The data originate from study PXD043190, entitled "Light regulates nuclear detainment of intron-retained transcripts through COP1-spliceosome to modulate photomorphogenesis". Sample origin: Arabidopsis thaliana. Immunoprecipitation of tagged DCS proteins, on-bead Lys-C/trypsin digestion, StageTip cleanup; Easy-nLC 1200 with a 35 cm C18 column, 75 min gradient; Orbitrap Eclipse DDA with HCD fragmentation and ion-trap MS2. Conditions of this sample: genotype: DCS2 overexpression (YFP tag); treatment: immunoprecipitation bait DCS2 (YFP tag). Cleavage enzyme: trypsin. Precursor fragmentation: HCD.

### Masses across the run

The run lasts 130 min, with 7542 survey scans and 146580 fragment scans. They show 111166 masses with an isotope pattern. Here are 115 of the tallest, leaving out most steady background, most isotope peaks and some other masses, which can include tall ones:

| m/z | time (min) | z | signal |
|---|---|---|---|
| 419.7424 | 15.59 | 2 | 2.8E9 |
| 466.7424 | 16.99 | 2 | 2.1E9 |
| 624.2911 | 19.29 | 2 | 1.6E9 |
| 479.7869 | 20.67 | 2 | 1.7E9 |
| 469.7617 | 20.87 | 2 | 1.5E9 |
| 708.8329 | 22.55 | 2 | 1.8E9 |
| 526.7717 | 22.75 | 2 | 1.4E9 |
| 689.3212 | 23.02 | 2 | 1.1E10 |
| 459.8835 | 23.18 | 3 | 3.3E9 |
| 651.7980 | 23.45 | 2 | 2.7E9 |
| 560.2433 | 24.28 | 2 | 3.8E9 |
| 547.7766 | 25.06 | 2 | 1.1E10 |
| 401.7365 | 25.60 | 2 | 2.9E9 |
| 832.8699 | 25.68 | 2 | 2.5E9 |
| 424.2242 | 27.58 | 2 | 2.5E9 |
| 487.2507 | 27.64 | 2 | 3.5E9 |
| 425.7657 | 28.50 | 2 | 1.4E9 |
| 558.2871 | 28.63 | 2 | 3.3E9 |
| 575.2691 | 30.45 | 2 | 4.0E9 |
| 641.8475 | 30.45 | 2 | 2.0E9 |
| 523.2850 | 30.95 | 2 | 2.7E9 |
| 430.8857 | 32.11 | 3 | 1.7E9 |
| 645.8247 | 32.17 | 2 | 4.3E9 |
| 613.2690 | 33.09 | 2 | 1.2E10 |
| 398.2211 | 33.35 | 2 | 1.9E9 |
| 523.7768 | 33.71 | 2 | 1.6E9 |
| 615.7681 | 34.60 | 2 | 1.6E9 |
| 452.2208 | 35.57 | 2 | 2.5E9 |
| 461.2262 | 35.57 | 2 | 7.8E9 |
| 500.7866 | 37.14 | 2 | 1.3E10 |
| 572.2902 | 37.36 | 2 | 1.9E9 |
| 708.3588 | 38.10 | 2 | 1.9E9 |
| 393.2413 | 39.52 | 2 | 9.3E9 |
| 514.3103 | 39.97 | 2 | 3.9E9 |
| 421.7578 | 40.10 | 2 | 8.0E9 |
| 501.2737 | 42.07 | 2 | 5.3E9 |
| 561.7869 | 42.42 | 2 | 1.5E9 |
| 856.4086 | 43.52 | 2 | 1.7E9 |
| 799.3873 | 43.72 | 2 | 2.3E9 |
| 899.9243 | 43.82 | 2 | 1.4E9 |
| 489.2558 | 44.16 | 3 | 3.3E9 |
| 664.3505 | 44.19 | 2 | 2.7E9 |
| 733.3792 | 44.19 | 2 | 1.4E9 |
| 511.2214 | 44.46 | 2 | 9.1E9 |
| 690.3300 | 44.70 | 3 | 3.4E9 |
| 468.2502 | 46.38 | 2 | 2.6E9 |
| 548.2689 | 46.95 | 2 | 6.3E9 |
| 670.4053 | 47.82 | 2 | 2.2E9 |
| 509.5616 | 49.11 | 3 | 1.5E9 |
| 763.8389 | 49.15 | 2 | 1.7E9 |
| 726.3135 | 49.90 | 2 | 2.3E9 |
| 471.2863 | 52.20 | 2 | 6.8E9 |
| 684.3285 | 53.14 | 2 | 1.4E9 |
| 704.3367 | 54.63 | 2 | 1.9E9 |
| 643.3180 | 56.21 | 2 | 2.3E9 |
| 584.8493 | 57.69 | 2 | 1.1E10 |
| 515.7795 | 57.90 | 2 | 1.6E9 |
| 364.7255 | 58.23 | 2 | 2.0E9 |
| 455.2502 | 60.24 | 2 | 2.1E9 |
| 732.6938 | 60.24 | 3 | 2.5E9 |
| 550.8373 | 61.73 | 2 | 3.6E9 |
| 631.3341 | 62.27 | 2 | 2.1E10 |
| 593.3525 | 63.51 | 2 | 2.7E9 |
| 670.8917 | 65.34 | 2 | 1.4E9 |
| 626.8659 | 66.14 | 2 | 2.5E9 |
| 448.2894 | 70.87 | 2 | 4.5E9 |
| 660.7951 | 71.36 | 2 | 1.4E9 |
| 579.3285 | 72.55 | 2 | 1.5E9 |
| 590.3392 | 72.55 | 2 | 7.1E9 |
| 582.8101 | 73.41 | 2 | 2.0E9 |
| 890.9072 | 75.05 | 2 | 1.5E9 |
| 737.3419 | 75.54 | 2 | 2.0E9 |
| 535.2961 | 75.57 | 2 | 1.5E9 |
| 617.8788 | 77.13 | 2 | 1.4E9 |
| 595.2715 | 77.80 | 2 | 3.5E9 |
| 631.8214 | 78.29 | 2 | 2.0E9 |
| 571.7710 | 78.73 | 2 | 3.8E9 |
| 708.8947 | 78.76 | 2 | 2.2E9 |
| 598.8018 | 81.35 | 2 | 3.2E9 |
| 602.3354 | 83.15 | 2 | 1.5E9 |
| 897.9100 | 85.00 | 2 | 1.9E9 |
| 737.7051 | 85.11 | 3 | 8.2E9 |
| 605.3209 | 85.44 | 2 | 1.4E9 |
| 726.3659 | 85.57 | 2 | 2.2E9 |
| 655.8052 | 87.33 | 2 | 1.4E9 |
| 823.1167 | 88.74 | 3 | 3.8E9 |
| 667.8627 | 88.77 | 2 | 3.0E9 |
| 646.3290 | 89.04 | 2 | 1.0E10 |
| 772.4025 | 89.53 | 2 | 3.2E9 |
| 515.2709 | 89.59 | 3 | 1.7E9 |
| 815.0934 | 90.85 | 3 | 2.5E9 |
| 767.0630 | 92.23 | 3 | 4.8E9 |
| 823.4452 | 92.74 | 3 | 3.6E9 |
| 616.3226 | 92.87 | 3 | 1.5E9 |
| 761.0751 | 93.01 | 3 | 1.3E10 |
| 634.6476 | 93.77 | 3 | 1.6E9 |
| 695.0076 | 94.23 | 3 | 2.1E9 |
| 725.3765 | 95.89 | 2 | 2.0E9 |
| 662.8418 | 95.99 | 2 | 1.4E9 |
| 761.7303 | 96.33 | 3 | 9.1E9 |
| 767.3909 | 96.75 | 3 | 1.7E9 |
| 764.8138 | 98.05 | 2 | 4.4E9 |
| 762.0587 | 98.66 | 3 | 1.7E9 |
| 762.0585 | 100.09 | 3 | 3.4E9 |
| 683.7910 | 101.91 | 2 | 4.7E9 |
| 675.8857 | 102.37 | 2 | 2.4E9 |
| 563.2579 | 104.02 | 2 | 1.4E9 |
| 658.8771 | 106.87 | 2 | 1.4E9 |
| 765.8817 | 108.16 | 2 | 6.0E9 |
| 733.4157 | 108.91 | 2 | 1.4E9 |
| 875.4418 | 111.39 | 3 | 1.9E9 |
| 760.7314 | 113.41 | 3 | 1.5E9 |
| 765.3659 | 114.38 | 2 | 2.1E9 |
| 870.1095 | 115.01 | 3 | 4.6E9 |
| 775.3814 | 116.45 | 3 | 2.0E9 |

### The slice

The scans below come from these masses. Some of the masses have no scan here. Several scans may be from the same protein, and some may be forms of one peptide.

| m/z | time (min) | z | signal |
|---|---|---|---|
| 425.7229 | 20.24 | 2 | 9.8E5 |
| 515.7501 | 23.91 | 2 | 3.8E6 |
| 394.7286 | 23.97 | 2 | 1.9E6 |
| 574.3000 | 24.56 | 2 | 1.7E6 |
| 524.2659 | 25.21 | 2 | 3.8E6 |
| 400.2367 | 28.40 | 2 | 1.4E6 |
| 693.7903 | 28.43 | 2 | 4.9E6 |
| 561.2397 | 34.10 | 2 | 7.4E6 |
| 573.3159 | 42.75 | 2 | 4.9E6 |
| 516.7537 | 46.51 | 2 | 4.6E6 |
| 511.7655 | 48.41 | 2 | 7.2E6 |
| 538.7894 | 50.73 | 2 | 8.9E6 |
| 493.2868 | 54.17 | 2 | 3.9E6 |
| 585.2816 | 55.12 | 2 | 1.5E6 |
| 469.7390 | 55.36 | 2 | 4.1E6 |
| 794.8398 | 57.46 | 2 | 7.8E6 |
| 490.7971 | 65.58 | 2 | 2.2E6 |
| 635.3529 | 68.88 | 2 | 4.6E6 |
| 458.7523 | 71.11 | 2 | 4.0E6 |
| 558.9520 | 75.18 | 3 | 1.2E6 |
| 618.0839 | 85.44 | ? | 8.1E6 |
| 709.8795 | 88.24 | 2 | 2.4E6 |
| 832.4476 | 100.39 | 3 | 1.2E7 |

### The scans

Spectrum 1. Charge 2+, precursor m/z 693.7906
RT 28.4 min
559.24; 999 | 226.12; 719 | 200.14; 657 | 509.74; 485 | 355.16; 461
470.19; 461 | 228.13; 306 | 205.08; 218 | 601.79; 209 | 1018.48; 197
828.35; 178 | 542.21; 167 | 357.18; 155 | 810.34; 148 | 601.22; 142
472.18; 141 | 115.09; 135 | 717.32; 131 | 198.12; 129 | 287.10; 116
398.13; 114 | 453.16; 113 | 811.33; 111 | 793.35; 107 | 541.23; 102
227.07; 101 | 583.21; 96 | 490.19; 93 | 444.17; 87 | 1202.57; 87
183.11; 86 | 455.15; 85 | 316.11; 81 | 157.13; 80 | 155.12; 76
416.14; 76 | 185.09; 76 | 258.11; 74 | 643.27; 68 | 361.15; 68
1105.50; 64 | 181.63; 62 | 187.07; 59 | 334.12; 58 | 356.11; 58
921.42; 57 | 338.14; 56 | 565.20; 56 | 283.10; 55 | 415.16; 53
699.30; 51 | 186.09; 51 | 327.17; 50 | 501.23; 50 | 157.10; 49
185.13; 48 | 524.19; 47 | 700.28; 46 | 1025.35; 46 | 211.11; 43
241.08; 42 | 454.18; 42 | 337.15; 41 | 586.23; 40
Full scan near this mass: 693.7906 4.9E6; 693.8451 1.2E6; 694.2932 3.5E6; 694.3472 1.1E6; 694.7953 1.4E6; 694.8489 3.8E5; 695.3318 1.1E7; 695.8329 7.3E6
Annotation: y2-H2O at 187.07 | a2 at 200.14 | y2 at 205.08 | b2-NH3 at 211.11 | b2 at 228.13 | internal GGGD at 287.10 | y3-H2O at 316.11 | y3 at 334.12 | internal PQE-H2O at 337.15 | internal PQE at 355.16 | b3 at 357.18 | y4-H2O at 444.17 | internal PQED at 470.19 | y5-H2O at 541.23 | y5-NH3 at 542.21 | y5 at 559.24 | b7 at 643.27 | b9-H2O at 810.34 | b9-NH3 at 811.33 | b9 at 828.35
ID: NIEGGGDGQPQEDA
Match confidence: 99%
From: NAD(P)H-quinone oxidoreductase subunit M, chloroplastic (ndhM, Q2V2S7)

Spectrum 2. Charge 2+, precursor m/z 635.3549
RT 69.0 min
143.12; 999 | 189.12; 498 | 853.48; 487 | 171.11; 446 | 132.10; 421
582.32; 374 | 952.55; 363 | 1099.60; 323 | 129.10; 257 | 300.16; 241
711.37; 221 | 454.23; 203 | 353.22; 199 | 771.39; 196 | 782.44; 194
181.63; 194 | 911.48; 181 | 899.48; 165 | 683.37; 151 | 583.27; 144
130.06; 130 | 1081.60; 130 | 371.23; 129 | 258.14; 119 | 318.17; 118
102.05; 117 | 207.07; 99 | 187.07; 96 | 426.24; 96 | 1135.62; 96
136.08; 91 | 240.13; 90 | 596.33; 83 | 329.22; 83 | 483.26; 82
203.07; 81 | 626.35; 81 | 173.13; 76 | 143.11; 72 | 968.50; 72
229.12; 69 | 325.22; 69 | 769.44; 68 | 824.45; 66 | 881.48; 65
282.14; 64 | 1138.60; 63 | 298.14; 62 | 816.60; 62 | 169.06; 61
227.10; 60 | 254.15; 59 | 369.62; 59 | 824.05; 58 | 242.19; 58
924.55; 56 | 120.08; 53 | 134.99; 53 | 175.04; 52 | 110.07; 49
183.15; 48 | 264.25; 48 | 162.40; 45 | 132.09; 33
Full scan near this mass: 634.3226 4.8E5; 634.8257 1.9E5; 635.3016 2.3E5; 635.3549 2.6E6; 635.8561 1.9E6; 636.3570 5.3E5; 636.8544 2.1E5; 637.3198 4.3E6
Annotation: E immonium at 102.05 | y1 at 132.10 | a2 at 143.12 | internal EG-H2O at 169.06 | b2 at 171.11 | internal EG at 187.07 | y2 at 189.12 | internal PE at 227.10 | internal VE at 229.12 | b3-H2O at 240.13 | internal IK at 242.19 | b3 at 258.14 | internal PEA at 298.14 | y3-H2O at 300.16 | y3 at 318.17 | internal SIK at 329.22 | b4-H2O at 353.22 | b4 at 371.23 | internal KPEA at 426.24 | internal PEAGV at 454.23 | internal PEAGVE at 583.27 | precursor-H2O^2 at 626.35 | y8 at 771.39 | b9 at 853.48 | y9-H2O at 881.48 | y9 at 899.48 | a10 at 924.55 | b10 at 952.55 | b11 at 1081.60 | y11 at 1099.60 | b12 at 1138.60
ID: AVSIKPEAGVEGL
Match confidence: 98%
From: Cysteine synthase, chloroplastic/chromoplastic (OASB, P47999)

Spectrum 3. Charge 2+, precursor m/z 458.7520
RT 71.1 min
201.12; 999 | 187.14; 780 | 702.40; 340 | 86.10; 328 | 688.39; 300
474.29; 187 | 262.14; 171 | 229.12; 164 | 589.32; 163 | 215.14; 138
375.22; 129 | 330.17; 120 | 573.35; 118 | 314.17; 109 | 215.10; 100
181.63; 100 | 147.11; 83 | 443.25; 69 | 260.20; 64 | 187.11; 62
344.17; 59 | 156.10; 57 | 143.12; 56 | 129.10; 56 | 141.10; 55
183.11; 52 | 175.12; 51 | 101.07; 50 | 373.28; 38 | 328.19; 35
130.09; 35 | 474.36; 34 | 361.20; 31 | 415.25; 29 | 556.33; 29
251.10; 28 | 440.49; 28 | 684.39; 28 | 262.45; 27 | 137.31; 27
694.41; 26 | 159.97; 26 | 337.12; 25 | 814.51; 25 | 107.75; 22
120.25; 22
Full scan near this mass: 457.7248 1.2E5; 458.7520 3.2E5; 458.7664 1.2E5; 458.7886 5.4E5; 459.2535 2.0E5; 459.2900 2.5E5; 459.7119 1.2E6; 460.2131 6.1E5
Annotation: L/I immonium at 86.10 | y1-H2O at 129.10 | y1-NH3 at 130.09 | y1 at 147.11 | internal VD-CO at 187.11 | a2 at 201.12 | internal VD at 215.10 | b2 at 229.12 | y2 at 262.14 | internal VDV at 314.17 | b3 at 328.19 | y3 at 375.22 | y4 at 474.29 | y5 at 589.32 | y6 at 688.39
ID: DIVDVLDK
Match confidence: 95%
From: ATP-dependent zinc metalloprotease FTSH 12, chloroplastic (FTSH12, Q9SAJ3)

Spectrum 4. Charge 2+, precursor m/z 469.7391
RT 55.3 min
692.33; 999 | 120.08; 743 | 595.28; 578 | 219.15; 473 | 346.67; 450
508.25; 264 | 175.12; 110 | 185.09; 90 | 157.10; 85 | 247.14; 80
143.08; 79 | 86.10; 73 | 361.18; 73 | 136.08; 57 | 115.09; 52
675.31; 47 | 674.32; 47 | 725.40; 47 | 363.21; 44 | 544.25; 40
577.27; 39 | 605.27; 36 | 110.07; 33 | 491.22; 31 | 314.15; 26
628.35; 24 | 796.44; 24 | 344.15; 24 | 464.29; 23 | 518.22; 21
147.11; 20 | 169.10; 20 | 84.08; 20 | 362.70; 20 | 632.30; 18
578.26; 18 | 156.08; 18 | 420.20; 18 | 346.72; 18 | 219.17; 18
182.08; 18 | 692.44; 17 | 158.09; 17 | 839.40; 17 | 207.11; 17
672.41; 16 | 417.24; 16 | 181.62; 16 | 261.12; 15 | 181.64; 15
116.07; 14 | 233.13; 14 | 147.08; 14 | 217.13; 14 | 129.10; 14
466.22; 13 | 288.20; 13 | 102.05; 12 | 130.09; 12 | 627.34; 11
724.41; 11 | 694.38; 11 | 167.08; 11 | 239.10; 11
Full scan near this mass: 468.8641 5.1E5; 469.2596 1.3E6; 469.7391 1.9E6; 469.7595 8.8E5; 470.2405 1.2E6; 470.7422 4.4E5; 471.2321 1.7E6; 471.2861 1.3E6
Annotation: E immonium at 102.05 | F immonium at 120.08 | internal PS-CO at 157.10 | y1-NH3 at 158.09 | internal PS-H2O at 167.08 | y1 at 175.12 | internal PS at 185.09 | a2 at 219.15 | b2 at 247.14 | y3-NH3 at 344.15 | y6^2 at 346.67 | y3 at 361.18 | y7^2 at 420.20 | y4-NH3 at 491.22 | y4 at 508.25 | internal PSFGE at 518.22 | y5-H2O at 577.27 | y5-NH3 at 578.26 | y5 at 595.28 | y6-H2O at 674.32 | y6-NH3 at 675.31 | y6 at 692.33 | y7 at 839.40
ID: VFPSFGER
Match confidence: 99%
From: Cysteine synthase, chloroplastic/chromoplastic (OASB, P47999) (or a close relative)

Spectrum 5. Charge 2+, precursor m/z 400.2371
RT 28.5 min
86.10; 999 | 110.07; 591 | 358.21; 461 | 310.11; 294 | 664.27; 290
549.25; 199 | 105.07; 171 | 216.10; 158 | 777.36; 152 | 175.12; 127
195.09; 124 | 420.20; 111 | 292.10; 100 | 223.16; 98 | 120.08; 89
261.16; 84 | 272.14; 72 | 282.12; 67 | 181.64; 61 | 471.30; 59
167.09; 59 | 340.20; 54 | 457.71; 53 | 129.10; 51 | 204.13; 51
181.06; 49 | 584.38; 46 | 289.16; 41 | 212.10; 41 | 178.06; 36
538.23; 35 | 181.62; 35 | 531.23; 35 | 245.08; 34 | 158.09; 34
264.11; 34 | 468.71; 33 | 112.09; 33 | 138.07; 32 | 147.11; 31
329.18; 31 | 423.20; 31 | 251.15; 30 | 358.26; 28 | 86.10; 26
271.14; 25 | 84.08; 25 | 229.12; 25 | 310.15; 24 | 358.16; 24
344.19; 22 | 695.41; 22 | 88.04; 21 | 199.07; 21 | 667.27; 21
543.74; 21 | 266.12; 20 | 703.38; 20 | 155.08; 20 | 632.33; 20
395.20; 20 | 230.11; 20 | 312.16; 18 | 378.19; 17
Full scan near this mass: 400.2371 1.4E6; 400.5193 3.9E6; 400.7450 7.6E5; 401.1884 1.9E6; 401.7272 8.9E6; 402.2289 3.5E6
Annotation: K-NH3 immonium at 84.08 | L/I immonium at 86.10 | y1-H2O at 129.10 | y1 at 147.11 | b2-NH3 at 199.07 | y2 at 204.13 | internal PGG at 212.10 | b2 at 216.10 | y3 at 261.16 | b3-NH3 at 312.16 | b3 at 329.18 | y4-H2O at 340.20 | y4 at 358.21 | y5 at 471.30 | y6 at 584.38 | y7-NH3 at 695.41
ID: SQLLPGGK
Match confidence: 99%
From: ATP-dependent zinc metalloprotease FTSH 12, chloroplastic (FTSH12, Q9SAJ3)

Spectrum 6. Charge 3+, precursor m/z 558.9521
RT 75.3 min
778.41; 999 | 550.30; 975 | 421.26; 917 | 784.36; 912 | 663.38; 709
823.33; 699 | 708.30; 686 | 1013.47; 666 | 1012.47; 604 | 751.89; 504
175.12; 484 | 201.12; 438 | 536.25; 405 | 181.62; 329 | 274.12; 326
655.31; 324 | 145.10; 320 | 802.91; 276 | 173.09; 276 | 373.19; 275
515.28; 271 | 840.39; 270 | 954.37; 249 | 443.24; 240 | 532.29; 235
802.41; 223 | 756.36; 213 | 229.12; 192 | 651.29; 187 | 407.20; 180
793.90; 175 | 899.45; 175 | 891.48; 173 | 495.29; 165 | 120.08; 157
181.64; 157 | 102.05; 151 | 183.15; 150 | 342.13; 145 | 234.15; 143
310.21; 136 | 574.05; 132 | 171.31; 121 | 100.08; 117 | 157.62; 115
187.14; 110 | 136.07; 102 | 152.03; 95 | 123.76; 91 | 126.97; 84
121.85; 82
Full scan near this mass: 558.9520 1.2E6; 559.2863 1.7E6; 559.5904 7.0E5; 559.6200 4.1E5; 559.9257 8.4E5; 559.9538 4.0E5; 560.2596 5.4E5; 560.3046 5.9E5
Annotation: E immonium at 102.05 | F immonium at 120.08 | a2 at 145.10 | b2 at 173.09 | y1 at 175.12 | internal LD-CO at 201.12 | internal LD at 229.12 | internal PDE at 342.13 | y3 at 421.26 | b4 at 443.24 | y4-H2O at 532.29 | y4 at 550.30 | b6 at 655.31 | y5 at 663.38 | y12^2 at 751.89 | y6 at 778.41 | b7 at 784.36 | y13-NH3^2 at 793.90 | y13^2 at 802.41 | y13^2 isotope at 802.91 | b9 at 1012.47 | b9 isotope at 1013.47
ID: ATNRPDELDLEFVR
Match confidence: 99%
From: ATP-dependent zinc metalloprotease FTSH 12, chloroplastic (FTSH12, Q9SAJ3)

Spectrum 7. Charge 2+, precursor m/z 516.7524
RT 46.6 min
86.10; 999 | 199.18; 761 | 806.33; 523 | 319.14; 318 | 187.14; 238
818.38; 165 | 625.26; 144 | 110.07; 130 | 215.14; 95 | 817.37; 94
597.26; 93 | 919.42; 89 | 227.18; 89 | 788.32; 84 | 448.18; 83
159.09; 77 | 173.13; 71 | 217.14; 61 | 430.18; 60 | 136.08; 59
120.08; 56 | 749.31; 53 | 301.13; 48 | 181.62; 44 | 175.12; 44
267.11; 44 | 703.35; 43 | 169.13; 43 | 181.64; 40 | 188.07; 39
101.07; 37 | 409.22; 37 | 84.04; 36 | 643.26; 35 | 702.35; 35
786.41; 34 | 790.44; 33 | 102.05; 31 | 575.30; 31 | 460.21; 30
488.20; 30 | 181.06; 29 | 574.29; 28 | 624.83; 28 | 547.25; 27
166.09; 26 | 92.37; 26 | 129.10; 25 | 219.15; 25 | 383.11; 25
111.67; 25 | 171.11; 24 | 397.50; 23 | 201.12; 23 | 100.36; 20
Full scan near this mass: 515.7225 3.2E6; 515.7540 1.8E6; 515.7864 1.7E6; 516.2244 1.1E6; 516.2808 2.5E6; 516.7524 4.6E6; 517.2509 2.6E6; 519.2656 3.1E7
Annotation: E-H2O immonium at 84.04 | L/I immonium at 86.10 | E immonium at 102.05 | H immonium at 110.07 | Y immonium at 136.08 | internal IG at 171.11 | a2 at 199.18 | b2 at 227.18 | internal EH at 267.11 | y2-H2O at 301.13 | y2 at 319.14 | y3-H2O at 430.18 | y3 at 448.18 | y8^2 at 460.21 | y4 at 547.25 | y6 at 749.31 | y7-H2O at 788.32 | y7 at 806.33 | y8 at 919.42
ID: LIGSDVEHY
Match confidence: 99%
From: NAD(P)H-quinone oxidoreductase subunit M, chloroplastic (ndhM, Q2V2S7)

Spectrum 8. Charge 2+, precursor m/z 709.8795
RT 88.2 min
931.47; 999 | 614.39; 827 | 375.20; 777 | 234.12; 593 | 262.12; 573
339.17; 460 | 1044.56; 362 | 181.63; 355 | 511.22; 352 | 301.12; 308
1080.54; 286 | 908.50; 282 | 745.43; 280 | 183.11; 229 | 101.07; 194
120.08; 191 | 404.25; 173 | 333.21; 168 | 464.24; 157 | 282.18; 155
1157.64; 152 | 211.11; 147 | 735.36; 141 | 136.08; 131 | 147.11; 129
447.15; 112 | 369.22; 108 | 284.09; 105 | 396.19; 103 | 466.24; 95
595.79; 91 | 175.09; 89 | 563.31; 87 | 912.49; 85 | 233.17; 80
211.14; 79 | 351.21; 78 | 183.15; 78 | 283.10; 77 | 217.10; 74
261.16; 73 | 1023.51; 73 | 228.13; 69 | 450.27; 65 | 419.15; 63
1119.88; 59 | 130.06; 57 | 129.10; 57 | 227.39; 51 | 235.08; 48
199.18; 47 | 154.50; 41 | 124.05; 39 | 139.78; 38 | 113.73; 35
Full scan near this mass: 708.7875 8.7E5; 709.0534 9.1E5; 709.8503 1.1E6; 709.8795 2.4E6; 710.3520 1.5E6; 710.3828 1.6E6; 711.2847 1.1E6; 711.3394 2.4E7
Annotation: F immonium at 120.08 | y1-H2O at 129.10 | y1 at 147.11 | internal LP-CO at 183.15 | internal LP at 211.14 | internal FI-CO at 233.17 | a2 at 234.12 | internal FI at 261.16 | b2 at 262.12 | b3 at 375.20 | y4 at 464.24 | y9^2 at 466.24 | y5 at 563.31 | y7 at 735.36 | y9 at 931.47 | y10 at 1044.56 | y11 at 1157.64
ID: NFILPVGDVSETK
Match confidence: 99%
From: ATP-dependent zinc metalloprotease FTSH 12, chloroplastic (FTSH12, Q9SAJ3)

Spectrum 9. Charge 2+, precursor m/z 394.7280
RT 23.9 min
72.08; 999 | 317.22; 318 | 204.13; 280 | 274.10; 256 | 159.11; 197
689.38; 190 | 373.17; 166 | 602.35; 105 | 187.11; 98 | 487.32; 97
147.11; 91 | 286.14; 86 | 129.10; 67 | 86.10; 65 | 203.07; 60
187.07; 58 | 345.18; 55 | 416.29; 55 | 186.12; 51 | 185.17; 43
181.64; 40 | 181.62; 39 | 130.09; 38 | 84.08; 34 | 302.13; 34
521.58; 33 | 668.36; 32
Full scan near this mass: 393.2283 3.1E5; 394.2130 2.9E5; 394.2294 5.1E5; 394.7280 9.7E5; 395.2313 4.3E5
Annotation: V immonium at 72.08 | K-NH3 immonium at 84.08 | L/I immonium at 86.10 | y1-H2O at 129.10 | y1-NH3 at 130.09 | y1 at 147.11 | a2 at 159.11 | y2-H2O at 186.12 | internal DA at 187.07 | b2 at 187.11 | internal SD at 203.07 | y2 at 204.13 | internal SDA at 274.10 | internal DAV at 286.14 | b3 at 302.13 | y3 at 317.22 | a4 at 345.18 | b4 at 373.17 | y4 at 416.29 | y5 at 487.32 | y6 at 602.35 | y7 at 689.38
ID: VSDAVLGK
Match confidence: 99%
From: Sorting nexin 1 (SNX1, Q9FG38)

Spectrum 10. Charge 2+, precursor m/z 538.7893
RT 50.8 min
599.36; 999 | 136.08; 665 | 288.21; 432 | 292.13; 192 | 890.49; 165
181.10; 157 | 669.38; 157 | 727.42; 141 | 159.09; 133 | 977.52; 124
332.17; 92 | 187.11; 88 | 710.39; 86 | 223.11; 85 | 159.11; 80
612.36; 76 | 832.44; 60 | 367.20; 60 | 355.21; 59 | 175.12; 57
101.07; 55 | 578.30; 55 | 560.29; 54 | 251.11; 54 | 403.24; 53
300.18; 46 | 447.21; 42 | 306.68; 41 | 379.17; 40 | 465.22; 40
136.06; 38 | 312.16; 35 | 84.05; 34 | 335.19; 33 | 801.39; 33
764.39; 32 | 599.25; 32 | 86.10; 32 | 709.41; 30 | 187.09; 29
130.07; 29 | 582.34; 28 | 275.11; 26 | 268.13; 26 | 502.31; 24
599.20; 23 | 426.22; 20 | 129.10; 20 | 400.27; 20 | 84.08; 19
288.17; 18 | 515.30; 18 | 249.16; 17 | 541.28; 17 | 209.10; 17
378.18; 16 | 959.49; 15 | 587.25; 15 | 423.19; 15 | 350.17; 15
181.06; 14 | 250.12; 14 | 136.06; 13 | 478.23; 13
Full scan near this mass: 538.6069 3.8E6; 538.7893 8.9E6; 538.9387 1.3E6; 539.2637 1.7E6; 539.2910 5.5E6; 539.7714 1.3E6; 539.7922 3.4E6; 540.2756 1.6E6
Annotation: Q-NH3 immonium at 84.05 | L/I immonium at 86.10 | Q immonium at 101.07 | Y immonium at 136.08 | a2 at 159.11 | y1 at 175.12 | b2 at 187.11 | internal SY-CO at 223.11 | internal SY at 251.11 | y2 at 288.21 | internal YQ at 292.13 | y5^2 at 300.18 | internal PVD at 312.16 | b3-H2O at 332.17 | y6-H2O^2 at 355.21 | internal SYQ at 379.17 | y3 at 403.24 | b4 at 478.23 | y4 at 502.31 | y5-NH3 at 582.34 | y5 at 599.36 | y6-H2O at 709.41 | y6-NH3 at 710.39 | y6 at 727.42 | y7 at 890.49 | y8 at 977.52
ID: VSYQPVDLR
Match confidence: 99%
From: ATP-dependent zinc metalloprotease FTSH 12, chloroplastic (FTSH12, Q9SAJ3)

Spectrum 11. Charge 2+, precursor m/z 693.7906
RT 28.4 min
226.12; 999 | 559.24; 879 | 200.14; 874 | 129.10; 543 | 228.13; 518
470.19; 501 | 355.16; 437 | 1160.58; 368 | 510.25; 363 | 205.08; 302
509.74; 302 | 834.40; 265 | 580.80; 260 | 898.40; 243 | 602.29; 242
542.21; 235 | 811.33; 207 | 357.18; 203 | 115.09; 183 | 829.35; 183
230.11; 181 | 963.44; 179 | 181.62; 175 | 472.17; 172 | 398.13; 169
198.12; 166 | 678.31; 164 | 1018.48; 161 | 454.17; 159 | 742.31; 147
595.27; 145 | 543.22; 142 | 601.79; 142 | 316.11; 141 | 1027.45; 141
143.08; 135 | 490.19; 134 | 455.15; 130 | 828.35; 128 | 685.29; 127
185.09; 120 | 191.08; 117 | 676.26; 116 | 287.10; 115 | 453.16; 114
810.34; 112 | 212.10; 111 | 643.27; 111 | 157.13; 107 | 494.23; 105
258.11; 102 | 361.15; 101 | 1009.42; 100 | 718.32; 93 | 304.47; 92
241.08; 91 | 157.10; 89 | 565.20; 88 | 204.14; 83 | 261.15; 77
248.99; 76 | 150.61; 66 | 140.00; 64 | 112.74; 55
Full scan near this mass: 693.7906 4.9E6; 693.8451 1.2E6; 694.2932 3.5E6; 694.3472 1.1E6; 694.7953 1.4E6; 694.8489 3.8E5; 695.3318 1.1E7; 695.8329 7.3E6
The same precursor as scan 1 and at about the same time. Shared peaks include that scan's b2, b3, b7, b9, y2 and y5.
Annotation: a2 at 200.14 | y2 at 205.08 | b2 at 228.13 | internal GGGD at 287.10 | y3-H2O at 316.11 | internal PQE at 355.16 | b3 at 357.18 | internal PQED at 470.19 | y5-NH3 at 542.21 | y5 at 559.24 | b7 at 643.27 | b9-H2O at 810.34 | b9 at 828.35
ID: NIEGGGDGQPQEDA
Match confidence: 85%
From: NAD(P)H-quinone oxidoreductase subunit M, chloroplastic (ndhM, Q2V2S7)

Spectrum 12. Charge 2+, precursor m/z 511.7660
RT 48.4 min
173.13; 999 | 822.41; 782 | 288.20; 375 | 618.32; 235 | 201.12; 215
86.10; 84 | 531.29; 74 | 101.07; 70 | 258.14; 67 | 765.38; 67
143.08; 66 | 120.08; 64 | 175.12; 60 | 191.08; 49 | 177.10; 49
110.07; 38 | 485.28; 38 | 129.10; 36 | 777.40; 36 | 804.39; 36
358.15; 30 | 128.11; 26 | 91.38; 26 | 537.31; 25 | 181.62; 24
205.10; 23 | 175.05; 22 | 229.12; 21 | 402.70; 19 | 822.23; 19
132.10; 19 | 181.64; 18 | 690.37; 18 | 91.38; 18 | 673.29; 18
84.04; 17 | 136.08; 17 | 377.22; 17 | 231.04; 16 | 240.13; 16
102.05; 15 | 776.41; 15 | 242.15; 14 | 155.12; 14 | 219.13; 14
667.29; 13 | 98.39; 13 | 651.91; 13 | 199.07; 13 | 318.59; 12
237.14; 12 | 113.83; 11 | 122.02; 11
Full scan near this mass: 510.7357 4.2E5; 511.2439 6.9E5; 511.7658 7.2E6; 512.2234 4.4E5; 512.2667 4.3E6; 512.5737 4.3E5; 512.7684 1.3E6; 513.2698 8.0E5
Annotation: L/I immonium at 86.10 | F immonium at 120.08 | a2 at 173.13 | y1 at 175.12 | internal GF-CO at 177.10 | b2 at 201.12 | internal GF at 205.10 | internal DI at 229.12 | b3-H2O at 240.13 | b3 at 258.14 | y2 at 288.20 | y8-H2O^2 at 402.70 | y5 at 531.29 | y6 at 618.32 | y7 at 765.38 | y8 at 822.41
ID: TVGFSGADIR
Match confidence: 99%
From: ATP-dependent zinc metalloprotease FTSH 12, chloroplastic (FTSH12, Q9SAJ3)

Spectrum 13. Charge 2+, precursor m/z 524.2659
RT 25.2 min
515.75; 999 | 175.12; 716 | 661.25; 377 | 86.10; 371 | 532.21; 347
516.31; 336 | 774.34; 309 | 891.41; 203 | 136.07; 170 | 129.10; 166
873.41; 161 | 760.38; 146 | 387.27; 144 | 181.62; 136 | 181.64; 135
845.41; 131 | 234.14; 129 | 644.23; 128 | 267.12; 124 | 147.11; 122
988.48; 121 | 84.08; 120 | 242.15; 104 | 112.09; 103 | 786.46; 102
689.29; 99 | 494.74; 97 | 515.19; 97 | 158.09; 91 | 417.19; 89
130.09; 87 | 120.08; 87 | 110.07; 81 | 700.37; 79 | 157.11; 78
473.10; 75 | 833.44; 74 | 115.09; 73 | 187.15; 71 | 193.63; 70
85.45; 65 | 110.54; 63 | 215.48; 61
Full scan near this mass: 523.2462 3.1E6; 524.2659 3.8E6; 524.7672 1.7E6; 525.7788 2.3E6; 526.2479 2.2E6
Annotation: L/I immonium at 86.10 | R-NH3 immonium at 112.09 | y1-H2O at 157.11 | y1-NH3 at 158.09 | y1 at 175.12 | y3 at 387.27 | b3 at 417.19 | b4-NH3 at 515.19 | precursor-NH3^2 at 515.75 | y4 at 516.31 | b4 at 532.21 | b5-NH3 at 644.23 | b5 at 661.25 | y6 at 760.38 | b6 at 774.34 | a7 at 845.41 | b7 at 873.41 | y7 at 891.41
ID: RMEDEIVR
Match confidence: 99%
From: Sorting nexin 1 (SNX1, Q9FG38)

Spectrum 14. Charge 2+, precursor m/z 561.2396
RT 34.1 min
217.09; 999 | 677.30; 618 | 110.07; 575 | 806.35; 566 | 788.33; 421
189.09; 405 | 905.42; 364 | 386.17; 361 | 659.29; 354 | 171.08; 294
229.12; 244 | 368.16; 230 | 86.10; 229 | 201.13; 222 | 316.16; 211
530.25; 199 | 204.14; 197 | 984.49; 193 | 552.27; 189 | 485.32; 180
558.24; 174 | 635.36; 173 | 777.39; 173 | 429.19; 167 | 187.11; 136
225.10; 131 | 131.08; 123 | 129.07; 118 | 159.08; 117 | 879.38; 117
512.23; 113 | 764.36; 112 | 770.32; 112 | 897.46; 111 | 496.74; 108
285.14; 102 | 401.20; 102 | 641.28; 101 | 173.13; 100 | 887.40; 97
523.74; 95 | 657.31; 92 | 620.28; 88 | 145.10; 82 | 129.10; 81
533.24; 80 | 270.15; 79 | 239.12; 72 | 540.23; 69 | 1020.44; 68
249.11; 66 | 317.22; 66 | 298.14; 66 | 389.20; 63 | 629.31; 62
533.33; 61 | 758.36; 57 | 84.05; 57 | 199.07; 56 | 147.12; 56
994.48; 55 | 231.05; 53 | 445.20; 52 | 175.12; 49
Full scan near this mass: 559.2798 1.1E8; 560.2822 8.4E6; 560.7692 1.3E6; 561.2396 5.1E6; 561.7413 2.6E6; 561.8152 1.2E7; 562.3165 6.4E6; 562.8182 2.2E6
Annotation: E-H2O immonium at 84.05 | H immonium at 110.07 | a2 at 189.09 | b2-H2O at 199.07 | internal VE-CO at 201.13 | b2 at 217.09 | internal VE at 229.12 | internal HT at 239.12 | y2 at 249.11 | internal FH at 285.14 | b3-H2O at 298.14 | b3 at 316.16 | y3-H2O at 368.16 | y3 at 386.17 | internal GSFH at 429.19 | b4 at 445.20 | y4 at 533.24 | y5 at 620.28 | y6-H2O at 659.29 | y6 at 677.30 | y7-H2O at 788.33 | y7 at 806.35 | y8-H2O at 887.40 | y8 at 905.42 | y9 at 1020.44
ID: TDVEGSFHTE
Match confidence: 99%
From: 6-phosphogluconate dehydrogenase, decarboxylating 2 (PGD2, Q9FWA3)

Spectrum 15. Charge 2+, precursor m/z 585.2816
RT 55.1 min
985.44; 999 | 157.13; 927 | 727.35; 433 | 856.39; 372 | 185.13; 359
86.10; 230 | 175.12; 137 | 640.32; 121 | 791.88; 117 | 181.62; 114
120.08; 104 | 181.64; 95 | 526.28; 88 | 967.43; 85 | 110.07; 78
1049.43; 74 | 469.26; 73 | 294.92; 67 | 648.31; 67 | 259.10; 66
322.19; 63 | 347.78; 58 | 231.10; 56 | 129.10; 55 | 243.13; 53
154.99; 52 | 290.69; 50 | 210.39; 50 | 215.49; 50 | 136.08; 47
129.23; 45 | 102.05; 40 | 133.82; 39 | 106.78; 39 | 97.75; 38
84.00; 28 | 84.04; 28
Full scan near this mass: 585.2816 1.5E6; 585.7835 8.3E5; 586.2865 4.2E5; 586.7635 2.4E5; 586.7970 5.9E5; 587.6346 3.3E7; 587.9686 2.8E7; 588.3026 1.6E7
Annotation: E-H2O immonium at 84.04 | L/I immonium at 86.10 | E immonium at 102.05 | F immonium at 120.08 | a2 at 157.13 | y1 at 175.12 | b2 at 185.13 | internal IE at 243.13 | y2 at 322.19 | y3 at 469.26 | y4 at 526.28 | y5 at 640.32 | y6 at 727.35 | y7 at 856.39 | y8-H2O at 967.43 | y8 at 985.44
ID: AIEESNGFFR
Match confidence: 99%
From: Phosphoserine aminotransferase 1, chloroplastic (PSAT1, Q96255)

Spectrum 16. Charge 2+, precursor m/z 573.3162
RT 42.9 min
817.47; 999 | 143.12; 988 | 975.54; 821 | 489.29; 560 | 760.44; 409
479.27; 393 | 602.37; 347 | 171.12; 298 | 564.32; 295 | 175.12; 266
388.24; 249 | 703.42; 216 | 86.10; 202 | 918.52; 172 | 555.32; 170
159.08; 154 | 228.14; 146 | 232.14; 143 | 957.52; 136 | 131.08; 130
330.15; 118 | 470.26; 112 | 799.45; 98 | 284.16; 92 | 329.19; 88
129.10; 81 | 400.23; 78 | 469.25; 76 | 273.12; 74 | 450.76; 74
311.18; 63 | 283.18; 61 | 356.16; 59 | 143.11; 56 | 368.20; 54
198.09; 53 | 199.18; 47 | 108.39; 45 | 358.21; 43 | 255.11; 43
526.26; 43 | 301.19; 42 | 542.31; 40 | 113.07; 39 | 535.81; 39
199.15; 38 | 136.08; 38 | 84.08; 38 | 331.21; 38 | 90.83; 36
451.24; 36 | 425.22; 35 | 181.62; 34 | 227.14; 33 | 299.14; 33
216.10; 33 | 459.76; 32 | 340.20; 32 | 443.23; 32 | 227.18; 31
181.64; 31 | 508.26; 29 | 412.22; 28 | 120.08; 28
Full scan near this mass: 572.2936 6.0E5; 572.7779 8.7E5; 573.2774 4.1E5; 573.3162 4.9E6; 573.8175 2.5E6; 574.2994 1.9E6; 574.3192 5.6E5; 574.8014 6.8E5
Annotation: L/I immonium at 86.10 | internal GT-CO at 131.08 | a2 at 143.12 | internal GT at 159.08 | b2 at 171.12 | y1 at 175.12 | internal GTG-H2O at 198.09 | internal GTG at 216.10 | b3 at 228.14 | y2 at 232.14 | internal GTGG at 273.12 | a4 at 301.19 | b4-H2O at 311.18 | b4 at 329.19 | y3 at 331.21 | b5-H2O at 368.20 | y4 at 388.24 | y9-H2O^2 at 400.23 | b6-H2O at 425.22 | b6 at 443.23 | y10-H2O^2 at 450.76 | y10^2 at 459.76 | y11-H2O^2 at 479.27 | y5 at 489.29 | y12-H2O^2 at 535.81 | precursor-H2O^2 at 564.32 | y6 at 602.37 | y7 at 703.42 | y8 at 760.44 | y9-H2O at 799.45 | y9 at 817.47 | y10 at 918.52 | y11-H2O at 957.52 | y11 at 975.54
ID: GIGTGGTITGVGR
Match confidence: 99%
From: Cysteine synthase, chloroplastic/chromoplastic (OASB, P47999) (or a close relative)

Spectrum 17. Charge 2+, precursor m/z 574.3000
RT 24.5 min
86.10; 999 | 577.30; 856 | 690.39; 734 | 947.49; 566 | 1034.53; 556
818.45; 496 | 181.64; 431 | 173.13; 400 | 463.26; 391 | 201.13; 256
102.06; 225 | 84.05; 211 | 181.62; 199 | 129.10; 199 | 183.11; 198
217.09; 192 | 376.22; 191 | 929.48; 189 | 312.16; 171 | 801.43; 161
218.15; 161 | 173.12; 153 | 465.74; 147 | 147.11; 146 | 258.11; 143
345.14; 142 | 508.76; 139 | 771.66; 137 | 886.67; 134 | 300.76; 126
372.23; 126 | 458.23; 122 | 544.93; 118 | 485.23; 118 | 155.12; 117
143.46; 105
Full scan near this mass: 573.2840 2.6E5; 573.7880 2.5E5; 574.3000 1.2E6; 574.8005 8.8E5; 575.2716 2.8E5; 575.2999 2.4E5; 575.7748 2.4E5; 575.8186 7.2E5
Annotation: E-H2O immonium at 84.05 | L/I immonium at 86.10 | E immonium at 102.06 | y1-H2O at 129.10 | y1 at 147.11 | a2 at 173.13 | b2-H2O at 183.11 | b2 at 201.13 | internal SE at 217.09 | y2 at 218.15 | internal EQ at 258.11 | b3-H2O at 312.16 | internal SEQ at 345.14 | y4 at 376.22 | b4 at 458.23 | y5 at 463.26 | y9-NH3^2 at 465.74 | y10-H2O^2 at 508.76 | y6 at 577.30 | y7 at 690.39 | y8-NH3 at 801.43 | y8 at 818.45 | y9-H2O at 929.48 | y9 at 947.49 | y10 at 1034.53
ID: LSEQLNSSAAK
Match confidence: 99%
From: ATP-dependent zinc metalloprotease FTSH 12, chloroplastic (FTSH12, Q9SAJ3)

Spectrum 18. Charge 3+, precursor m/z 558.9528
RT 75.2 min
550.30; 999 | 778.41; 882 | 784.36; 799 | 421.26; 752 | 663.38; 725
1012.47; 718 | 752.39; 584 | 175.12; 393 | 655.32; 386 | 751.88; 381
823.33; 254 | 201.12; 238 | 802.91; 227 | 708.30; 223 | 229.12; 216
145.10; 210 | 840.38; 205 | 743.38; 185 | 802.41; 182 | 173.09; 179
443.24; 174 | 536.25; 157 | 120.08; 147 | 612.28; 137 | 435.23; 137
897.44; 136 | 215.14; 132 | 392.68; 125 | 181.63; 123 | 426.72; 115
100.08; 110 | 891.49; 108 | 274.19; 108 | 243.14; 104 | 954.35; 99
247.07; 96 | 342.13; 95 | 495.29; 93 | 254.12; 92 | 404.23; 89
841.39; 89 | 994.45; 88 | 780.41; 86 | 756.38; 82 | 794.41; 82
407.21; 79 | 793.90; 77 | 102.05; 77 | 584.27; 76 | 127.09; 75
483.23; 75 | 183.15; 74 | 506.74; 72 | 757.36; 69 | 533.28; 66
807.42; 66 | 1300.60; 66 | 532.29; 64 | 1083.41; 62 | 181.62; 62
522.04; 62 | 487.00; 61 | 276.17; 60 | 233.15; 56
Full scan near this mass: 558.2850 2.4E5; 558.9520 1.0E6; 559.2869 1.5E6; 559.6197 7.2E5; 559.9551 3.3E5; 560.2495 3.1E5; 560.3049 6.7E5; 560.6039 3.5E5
The same precursor as scan 6 and at about the same time. Shared peaks include scan 6's b9, y1, y3, y4, y5, y6, y12^2 and y13^2.
Annotation: E immonium at 102.05 | F immonium at 120.08 | a2 at 145.10 | b2 at 173.09 | y1 at 175.12 | internal LD-CO at 201.12 | internal EL-CO at 215.14 | internal LD at 229.12 | internal EL at 243.14 | y2 at 274.19 | internal PDE at 342.13 | b7^2 at 392.68 | y3-NH3 at 404.23 | y3 at 421.26 | b4 at 443.24 | internal NRPD at 483.23 | b9^2 at 506.74 | y4-H2O at 532.29 | y4 at 550.30 | b6 at 655.32 | y5 at 663.38 | y12-NH3^2 at 743.38 | y12^2 at 751.88 | y12^2 isotope at 752.39 | y6 at 778.41 | b7 at 784.36 | y13-NH3^2 at 793.90 | y13^2 at 802.41 | y13^2 isotope at 802.91 | y7 at 891.49 | b8 at 897.44 | b9-H2O at 994.45 | b9 at 1012.47
ID: ATNRPDELDLEFVR
Match confidence: 99%
From: ATP-dependent zinc metalloprotease FTSH 12, chloroplastic (FTSH12, Q9SAJ3)

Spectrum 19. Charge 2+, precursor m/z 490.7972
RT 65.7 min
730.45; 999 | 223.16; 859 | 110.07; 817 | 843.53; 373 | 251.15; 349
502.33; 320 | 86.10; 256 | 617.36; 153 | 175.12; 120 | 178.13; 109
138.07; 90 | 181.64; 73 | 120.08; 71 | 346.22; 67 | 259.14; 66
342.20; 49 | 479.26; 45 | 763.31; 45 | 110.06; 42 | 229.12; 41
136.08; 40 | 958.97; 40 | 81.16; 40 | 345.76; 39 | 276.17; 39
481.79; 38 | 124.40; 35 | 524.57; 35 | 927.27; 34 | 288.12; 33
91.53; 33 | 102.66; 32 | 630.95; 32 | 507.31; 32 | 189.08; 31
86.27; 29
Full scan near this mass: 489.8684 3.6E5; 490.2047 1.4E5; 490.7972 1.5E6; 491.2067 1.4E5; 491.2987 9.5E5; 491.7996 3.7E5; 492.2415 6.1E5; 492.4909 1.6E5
Annotation: L/I immonium at 86.10 | H immonium at 110.07 | y1 at 175.12 | a2 at 223.16 | internal LD at 229.12 | b2 at 251.15 | y2-NH3 at 259.14 | y2 at 276.17 | internal ILD at 342.20 | b3-H2O at 346.22 | b4 at 479.26 | precursor-H2O^2 at 481.79 | y4 at 502.33 | y5 at 617.36 | y6 at 730.45 | y7 at 843.53
ID: HILDLITR
Match confidence: 99%
From: ATP-dependent zinc metalloprotease FTSH 12, chloroplastic (FTSH12, Q9SAJ3)

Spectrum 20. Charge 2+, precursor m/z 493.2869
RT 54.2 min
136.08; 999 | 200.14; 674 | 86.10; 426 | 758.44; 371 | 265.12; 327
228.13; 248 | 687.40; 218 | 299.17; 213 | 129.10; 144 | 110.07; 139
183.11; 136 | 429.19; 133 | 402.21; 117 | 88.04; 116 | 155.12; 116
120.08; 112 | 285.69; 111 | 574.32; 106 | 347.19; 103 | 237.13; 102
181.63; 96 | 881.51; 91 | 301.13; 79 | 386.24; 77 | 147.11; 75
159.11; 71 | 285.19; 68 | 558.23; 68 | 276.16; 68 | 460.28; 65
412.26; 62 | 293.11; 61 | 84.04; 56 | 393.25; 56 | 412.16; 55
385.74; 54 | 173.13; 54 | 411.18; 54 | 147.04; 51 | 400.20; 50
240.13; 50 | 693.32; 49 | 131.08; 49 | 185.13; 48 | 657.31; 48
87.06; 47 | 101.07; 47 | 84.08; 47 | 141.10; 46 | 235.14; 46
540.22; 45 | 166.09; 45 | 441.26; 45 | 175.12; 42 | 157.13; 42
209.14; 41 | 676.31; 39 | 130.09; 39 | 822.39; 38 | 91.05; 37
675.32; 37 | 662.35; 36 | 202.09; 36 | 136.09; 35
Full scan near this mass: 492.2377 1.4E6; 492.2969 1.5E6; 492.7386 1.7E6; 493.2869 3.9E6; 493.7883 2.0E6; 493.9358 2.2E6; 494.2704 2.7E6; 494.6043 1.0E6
Annotation: E-H2O immonium at 84.04 | K-NH3 immonium at 84.08 | L/I immonium at 86.10 | a1 at 87.06 | y1-H2O at 129.10 | y1-NH3 at 130.09 | y1 at 147.11 | a2 at 200.14 | b2 at 228.13 | y2 at 276.16 | b3 at 299.17 | y3 at 347.19 | b4 at 412.26 | y4 at 460.28 | y5 at 574.32 | y6 at 687.40 | y7 at 758.44
ID: NLALNIAEK
Match confidence: 99%
From: 6-phosphogluconate dehydrogenase, decarboxylating 2 (PGD2, Q9FWA3) (or a close relative)

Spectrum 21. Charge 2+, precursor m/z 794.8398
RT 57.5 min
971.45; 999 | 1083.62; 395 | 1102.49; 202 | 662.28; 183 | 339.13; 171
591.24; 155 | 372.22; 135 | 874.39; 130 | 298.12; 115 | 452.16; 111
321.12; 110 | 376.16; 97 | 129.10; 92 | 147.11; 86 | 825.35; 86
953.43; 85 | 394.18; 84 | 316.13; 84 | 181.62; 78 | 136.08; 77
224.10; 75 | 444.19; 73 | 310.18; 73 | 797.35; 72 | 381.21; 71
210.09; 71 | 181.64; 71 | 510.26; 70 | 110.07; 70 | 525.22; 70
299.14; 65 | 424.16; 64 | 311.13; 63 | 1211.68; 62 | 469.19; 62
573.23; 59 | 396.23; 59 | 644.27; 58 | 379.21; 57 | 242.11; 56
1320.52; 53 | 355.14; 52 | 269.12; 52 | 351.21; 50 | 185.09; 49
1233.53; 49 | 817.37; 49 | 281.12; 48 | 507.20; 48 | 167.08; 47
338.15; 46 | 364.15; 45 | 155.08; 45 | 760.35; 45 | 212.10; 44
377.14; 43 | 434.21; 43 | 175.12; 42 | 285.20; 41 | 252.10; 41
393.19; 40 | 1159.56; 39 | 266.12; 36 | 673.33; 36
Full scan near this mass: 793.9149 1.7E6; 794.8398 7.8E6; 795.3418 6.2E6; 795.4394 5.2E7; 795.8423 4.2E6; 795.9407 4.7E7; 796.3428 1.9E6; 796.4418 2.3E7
Annotation: y1-H2O at 129.10 | Y immonium at 136.08 | y1 at 147.11 | internal PGG at 212.10 | internal GPS-H2O at 224.10 | internal GPS at 242.11 | b3-NH3 at 252.10 | b3 at 269.12 | internal PSM-H2O at 298.12 | internal PGGS at 299.14 | y2 at 310.18 | internal PSM at 316.13 | b4-H2O at 338.15 | b4-NH3 at 339.13 | internal YEA at 364.15 | y3 at 381.21 | b5-H2O at 469.19 | y4 at 510.26 | internal PGGSYE at 591.24 | y6 at 760.35 | y7 at 817.37 | y8 at 874.39 | y9-H2O at 953.43 | y9 at 971.45 | y10 at 1102.49 | y11 at 1233.53
ID: NGPSMMPGGSYEAYK
Match confidence: 98%
From: 6-phosphogluconate dehydrogenase, decarboxylating 2 (PGD2, Q9FWA3)

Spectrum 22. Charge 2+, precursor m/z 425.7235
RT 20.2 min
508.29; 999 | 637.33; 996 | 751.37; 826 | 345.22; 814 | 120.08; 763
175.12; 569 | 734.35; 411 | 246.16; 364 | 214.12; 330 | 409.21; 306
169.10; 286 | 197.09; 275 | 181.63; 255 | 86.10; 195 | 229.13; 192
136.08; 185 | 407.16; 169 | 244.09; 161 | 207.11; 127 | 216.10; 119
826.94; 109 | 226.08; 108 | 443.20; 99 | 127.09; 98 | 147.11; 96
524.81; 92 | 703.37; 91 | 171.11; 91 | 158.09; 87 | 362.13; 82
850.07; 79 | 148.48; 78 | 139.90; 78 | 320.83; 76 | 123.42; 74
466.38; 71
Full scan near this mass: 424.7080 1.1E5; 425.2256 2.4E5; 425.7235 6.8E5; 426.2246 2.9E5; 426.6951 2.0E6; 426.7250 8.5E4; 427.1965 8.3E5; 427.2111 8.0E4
Annotation: Y immonium at 136.08 | y1-NH3 at 158.09 | internal VA at 171.11 | y1 at 175.12 | b2-NH3 at 197.09 | b2 at 214.12 | internal NE-CO at 216.10 | internal NE-H2O at 226.08 | y2-NH3 at 229.13 | internal NE at 244.09 | y2 at 246.16 | y3 at 345.22 | internal NEY at 407.16 | y4 at 508.29 | y5 at 637.33 | y6-NH3 at 734.35 | y6 at 751.37
ID: VNEYVAR
Match confidence: 99%
From: ATP-dependent zinc metalloprotease FTSH 12, chloroplastic (FTSH12, Q9SAJ3)

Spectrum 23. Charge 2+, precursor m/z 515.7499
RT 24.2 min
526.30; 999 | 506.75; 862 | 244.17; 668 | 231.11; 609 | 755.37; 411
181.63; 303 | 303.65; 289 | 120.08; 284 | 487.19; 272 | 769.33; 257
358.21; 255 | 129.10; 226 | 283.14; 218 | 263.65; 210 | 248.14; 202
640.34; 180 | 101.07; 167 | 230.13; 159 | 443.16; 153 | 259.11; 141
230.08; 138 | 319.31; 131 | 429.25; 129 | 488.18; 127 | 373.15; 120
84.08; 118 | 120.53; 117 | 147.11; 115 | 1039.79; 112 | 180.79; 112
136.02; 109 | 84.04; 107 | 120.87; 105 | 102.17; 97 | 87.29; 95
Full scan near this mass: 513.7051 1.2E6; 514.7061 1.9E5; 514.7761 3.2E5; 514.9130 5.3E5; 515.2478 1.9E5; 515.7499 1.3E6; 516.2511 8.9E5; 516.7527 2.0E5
Annotation: Q-NH3 immonium at 84.04 | K-NH3 immonium at 84.08 | a1 at 101.07 | F immonium at 120.08 | y1-H2O at 129.10 | y1 at 147.11 | internal DN at 230.08 | y2 at 244.17 | a2 at 248.14 | b2-NH3 at 259.11 | y5^2 at 263.65 | internal NPA at 283.14 | y3 at 358.21 | b3-H2O at 373.15 | y4 at 429.25 | b4-H2O at 487.19 | b4-NH3 at 488.18 | precursor-H2O^2 at 506.75 | y5 at 526.30 | y6 at 640.34 | y7 at 755.37 | b7-H2O at 769.33
ID: QFDNPANPK
Match confidence: 99%
From: Cysteine synthase, chloroplastic/chromoplastic (OASB, P47999) (or a close relative)

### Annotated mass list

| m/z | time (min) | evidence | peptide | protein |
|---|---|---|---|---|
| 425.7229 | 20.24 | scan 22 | VNEYVAR | FTSH12 |
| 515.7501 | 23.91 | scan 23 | QFDNPANPK | OASB (or a close relative) |
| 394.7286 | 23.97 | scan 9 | VSDAVLGK | SNX1 |
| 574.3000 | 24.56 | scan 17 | LSEQLNSSAAK | FTSH12 |
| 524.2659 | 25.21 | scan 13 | RMEDEIVR | SNX1 |
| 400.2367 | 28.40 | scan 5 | SQLLPGGK | FTSH12 |
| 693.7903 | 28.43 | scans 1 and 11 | NIEGGGDGQPQEDA | ndhM |
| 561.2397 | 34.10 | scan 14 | TDVEGSFHTE | PGD2 |
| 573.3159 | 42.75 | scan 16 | GIGTGGTITGVGR | OASB (or a close relative) |
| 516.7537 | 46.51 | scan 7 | LIGSDVEHY | ndhM |
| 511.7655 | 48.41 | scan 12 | TVGFSGADIR | FTSH12 |
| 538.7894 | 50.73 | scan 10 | VSYQPVDLR | FTSH12 |
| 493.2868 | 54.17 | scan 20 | NLALNIAEK | PGD2 (or a close relative) |
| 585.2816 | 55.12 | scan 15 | AIEESNGFFR | PSAT1 |
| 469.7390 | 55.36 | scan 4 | VFPSFGER | OASB (or a close relative) |
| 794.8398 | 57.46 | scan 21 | NGPSMMPGGSYEAYK | PGD2 |
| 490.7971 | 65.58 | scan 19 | HILDLITR | FTSH12 |
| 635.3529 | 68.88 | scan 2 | AVSIKPEAGVEGL | OASB |
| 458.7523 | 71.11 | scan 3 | DIVDVLDK | FTSH12 |
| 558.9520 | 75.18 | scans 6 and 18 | ATNRPDELDLEFVR | FTSH12 |
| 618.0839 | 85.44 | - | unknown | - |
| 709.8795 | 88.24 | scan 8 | NFILPVGDVSETK | FTSH12 |
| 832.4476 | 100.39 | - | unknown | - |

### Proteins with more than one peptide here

- Scans 1, 7 and 11: 2 peptides of NAD(P)H-quinone oxidoreductase subunit M, chloroplastic (ndhM, Q2V2S7). These scans cover residues 162-170 and 204-217 of its 217 residues.
- Scans 2, 4, 16 and 23: 4 peptides of Cysteine synthase, chloroplastic/chromoplastic (OASB, P47999). These scans cover residues 61-73, 217-225, 249-261 and 364-371 of its 392 residues. 3 of the peptides could also come from a close relative.
- Scans 3, 5, 6, 8, 10, 12, 17, 18, 19 and 22: 9 peptides of ATP-dependent zinc metalloprotease FTSH 12, chloroplastic (FTSH12, Q9SAJ3). These scans cover residues 104-110, 306-316, 477-489, 641-654, 698-707, 729-736, 789-796, 938-945 and 993-1001 of its 1008 residues.
- Scans 9 and 13: 2 peptides of Sorting nexin 1 (SNX1, Q9FG38). These scans cover residues 171-178 and 351-358 of its 402 residues.
- Scans 14, 20 and 21: 3 peptides of 6-phosphogluconate dehydrogenase, decarboxylating 2 (PGD2, Q9FWA3). These scans cover residues 19-27, 141-155 and 467-476 of its 486 residues. 1 of the peptides could also come from a close relative.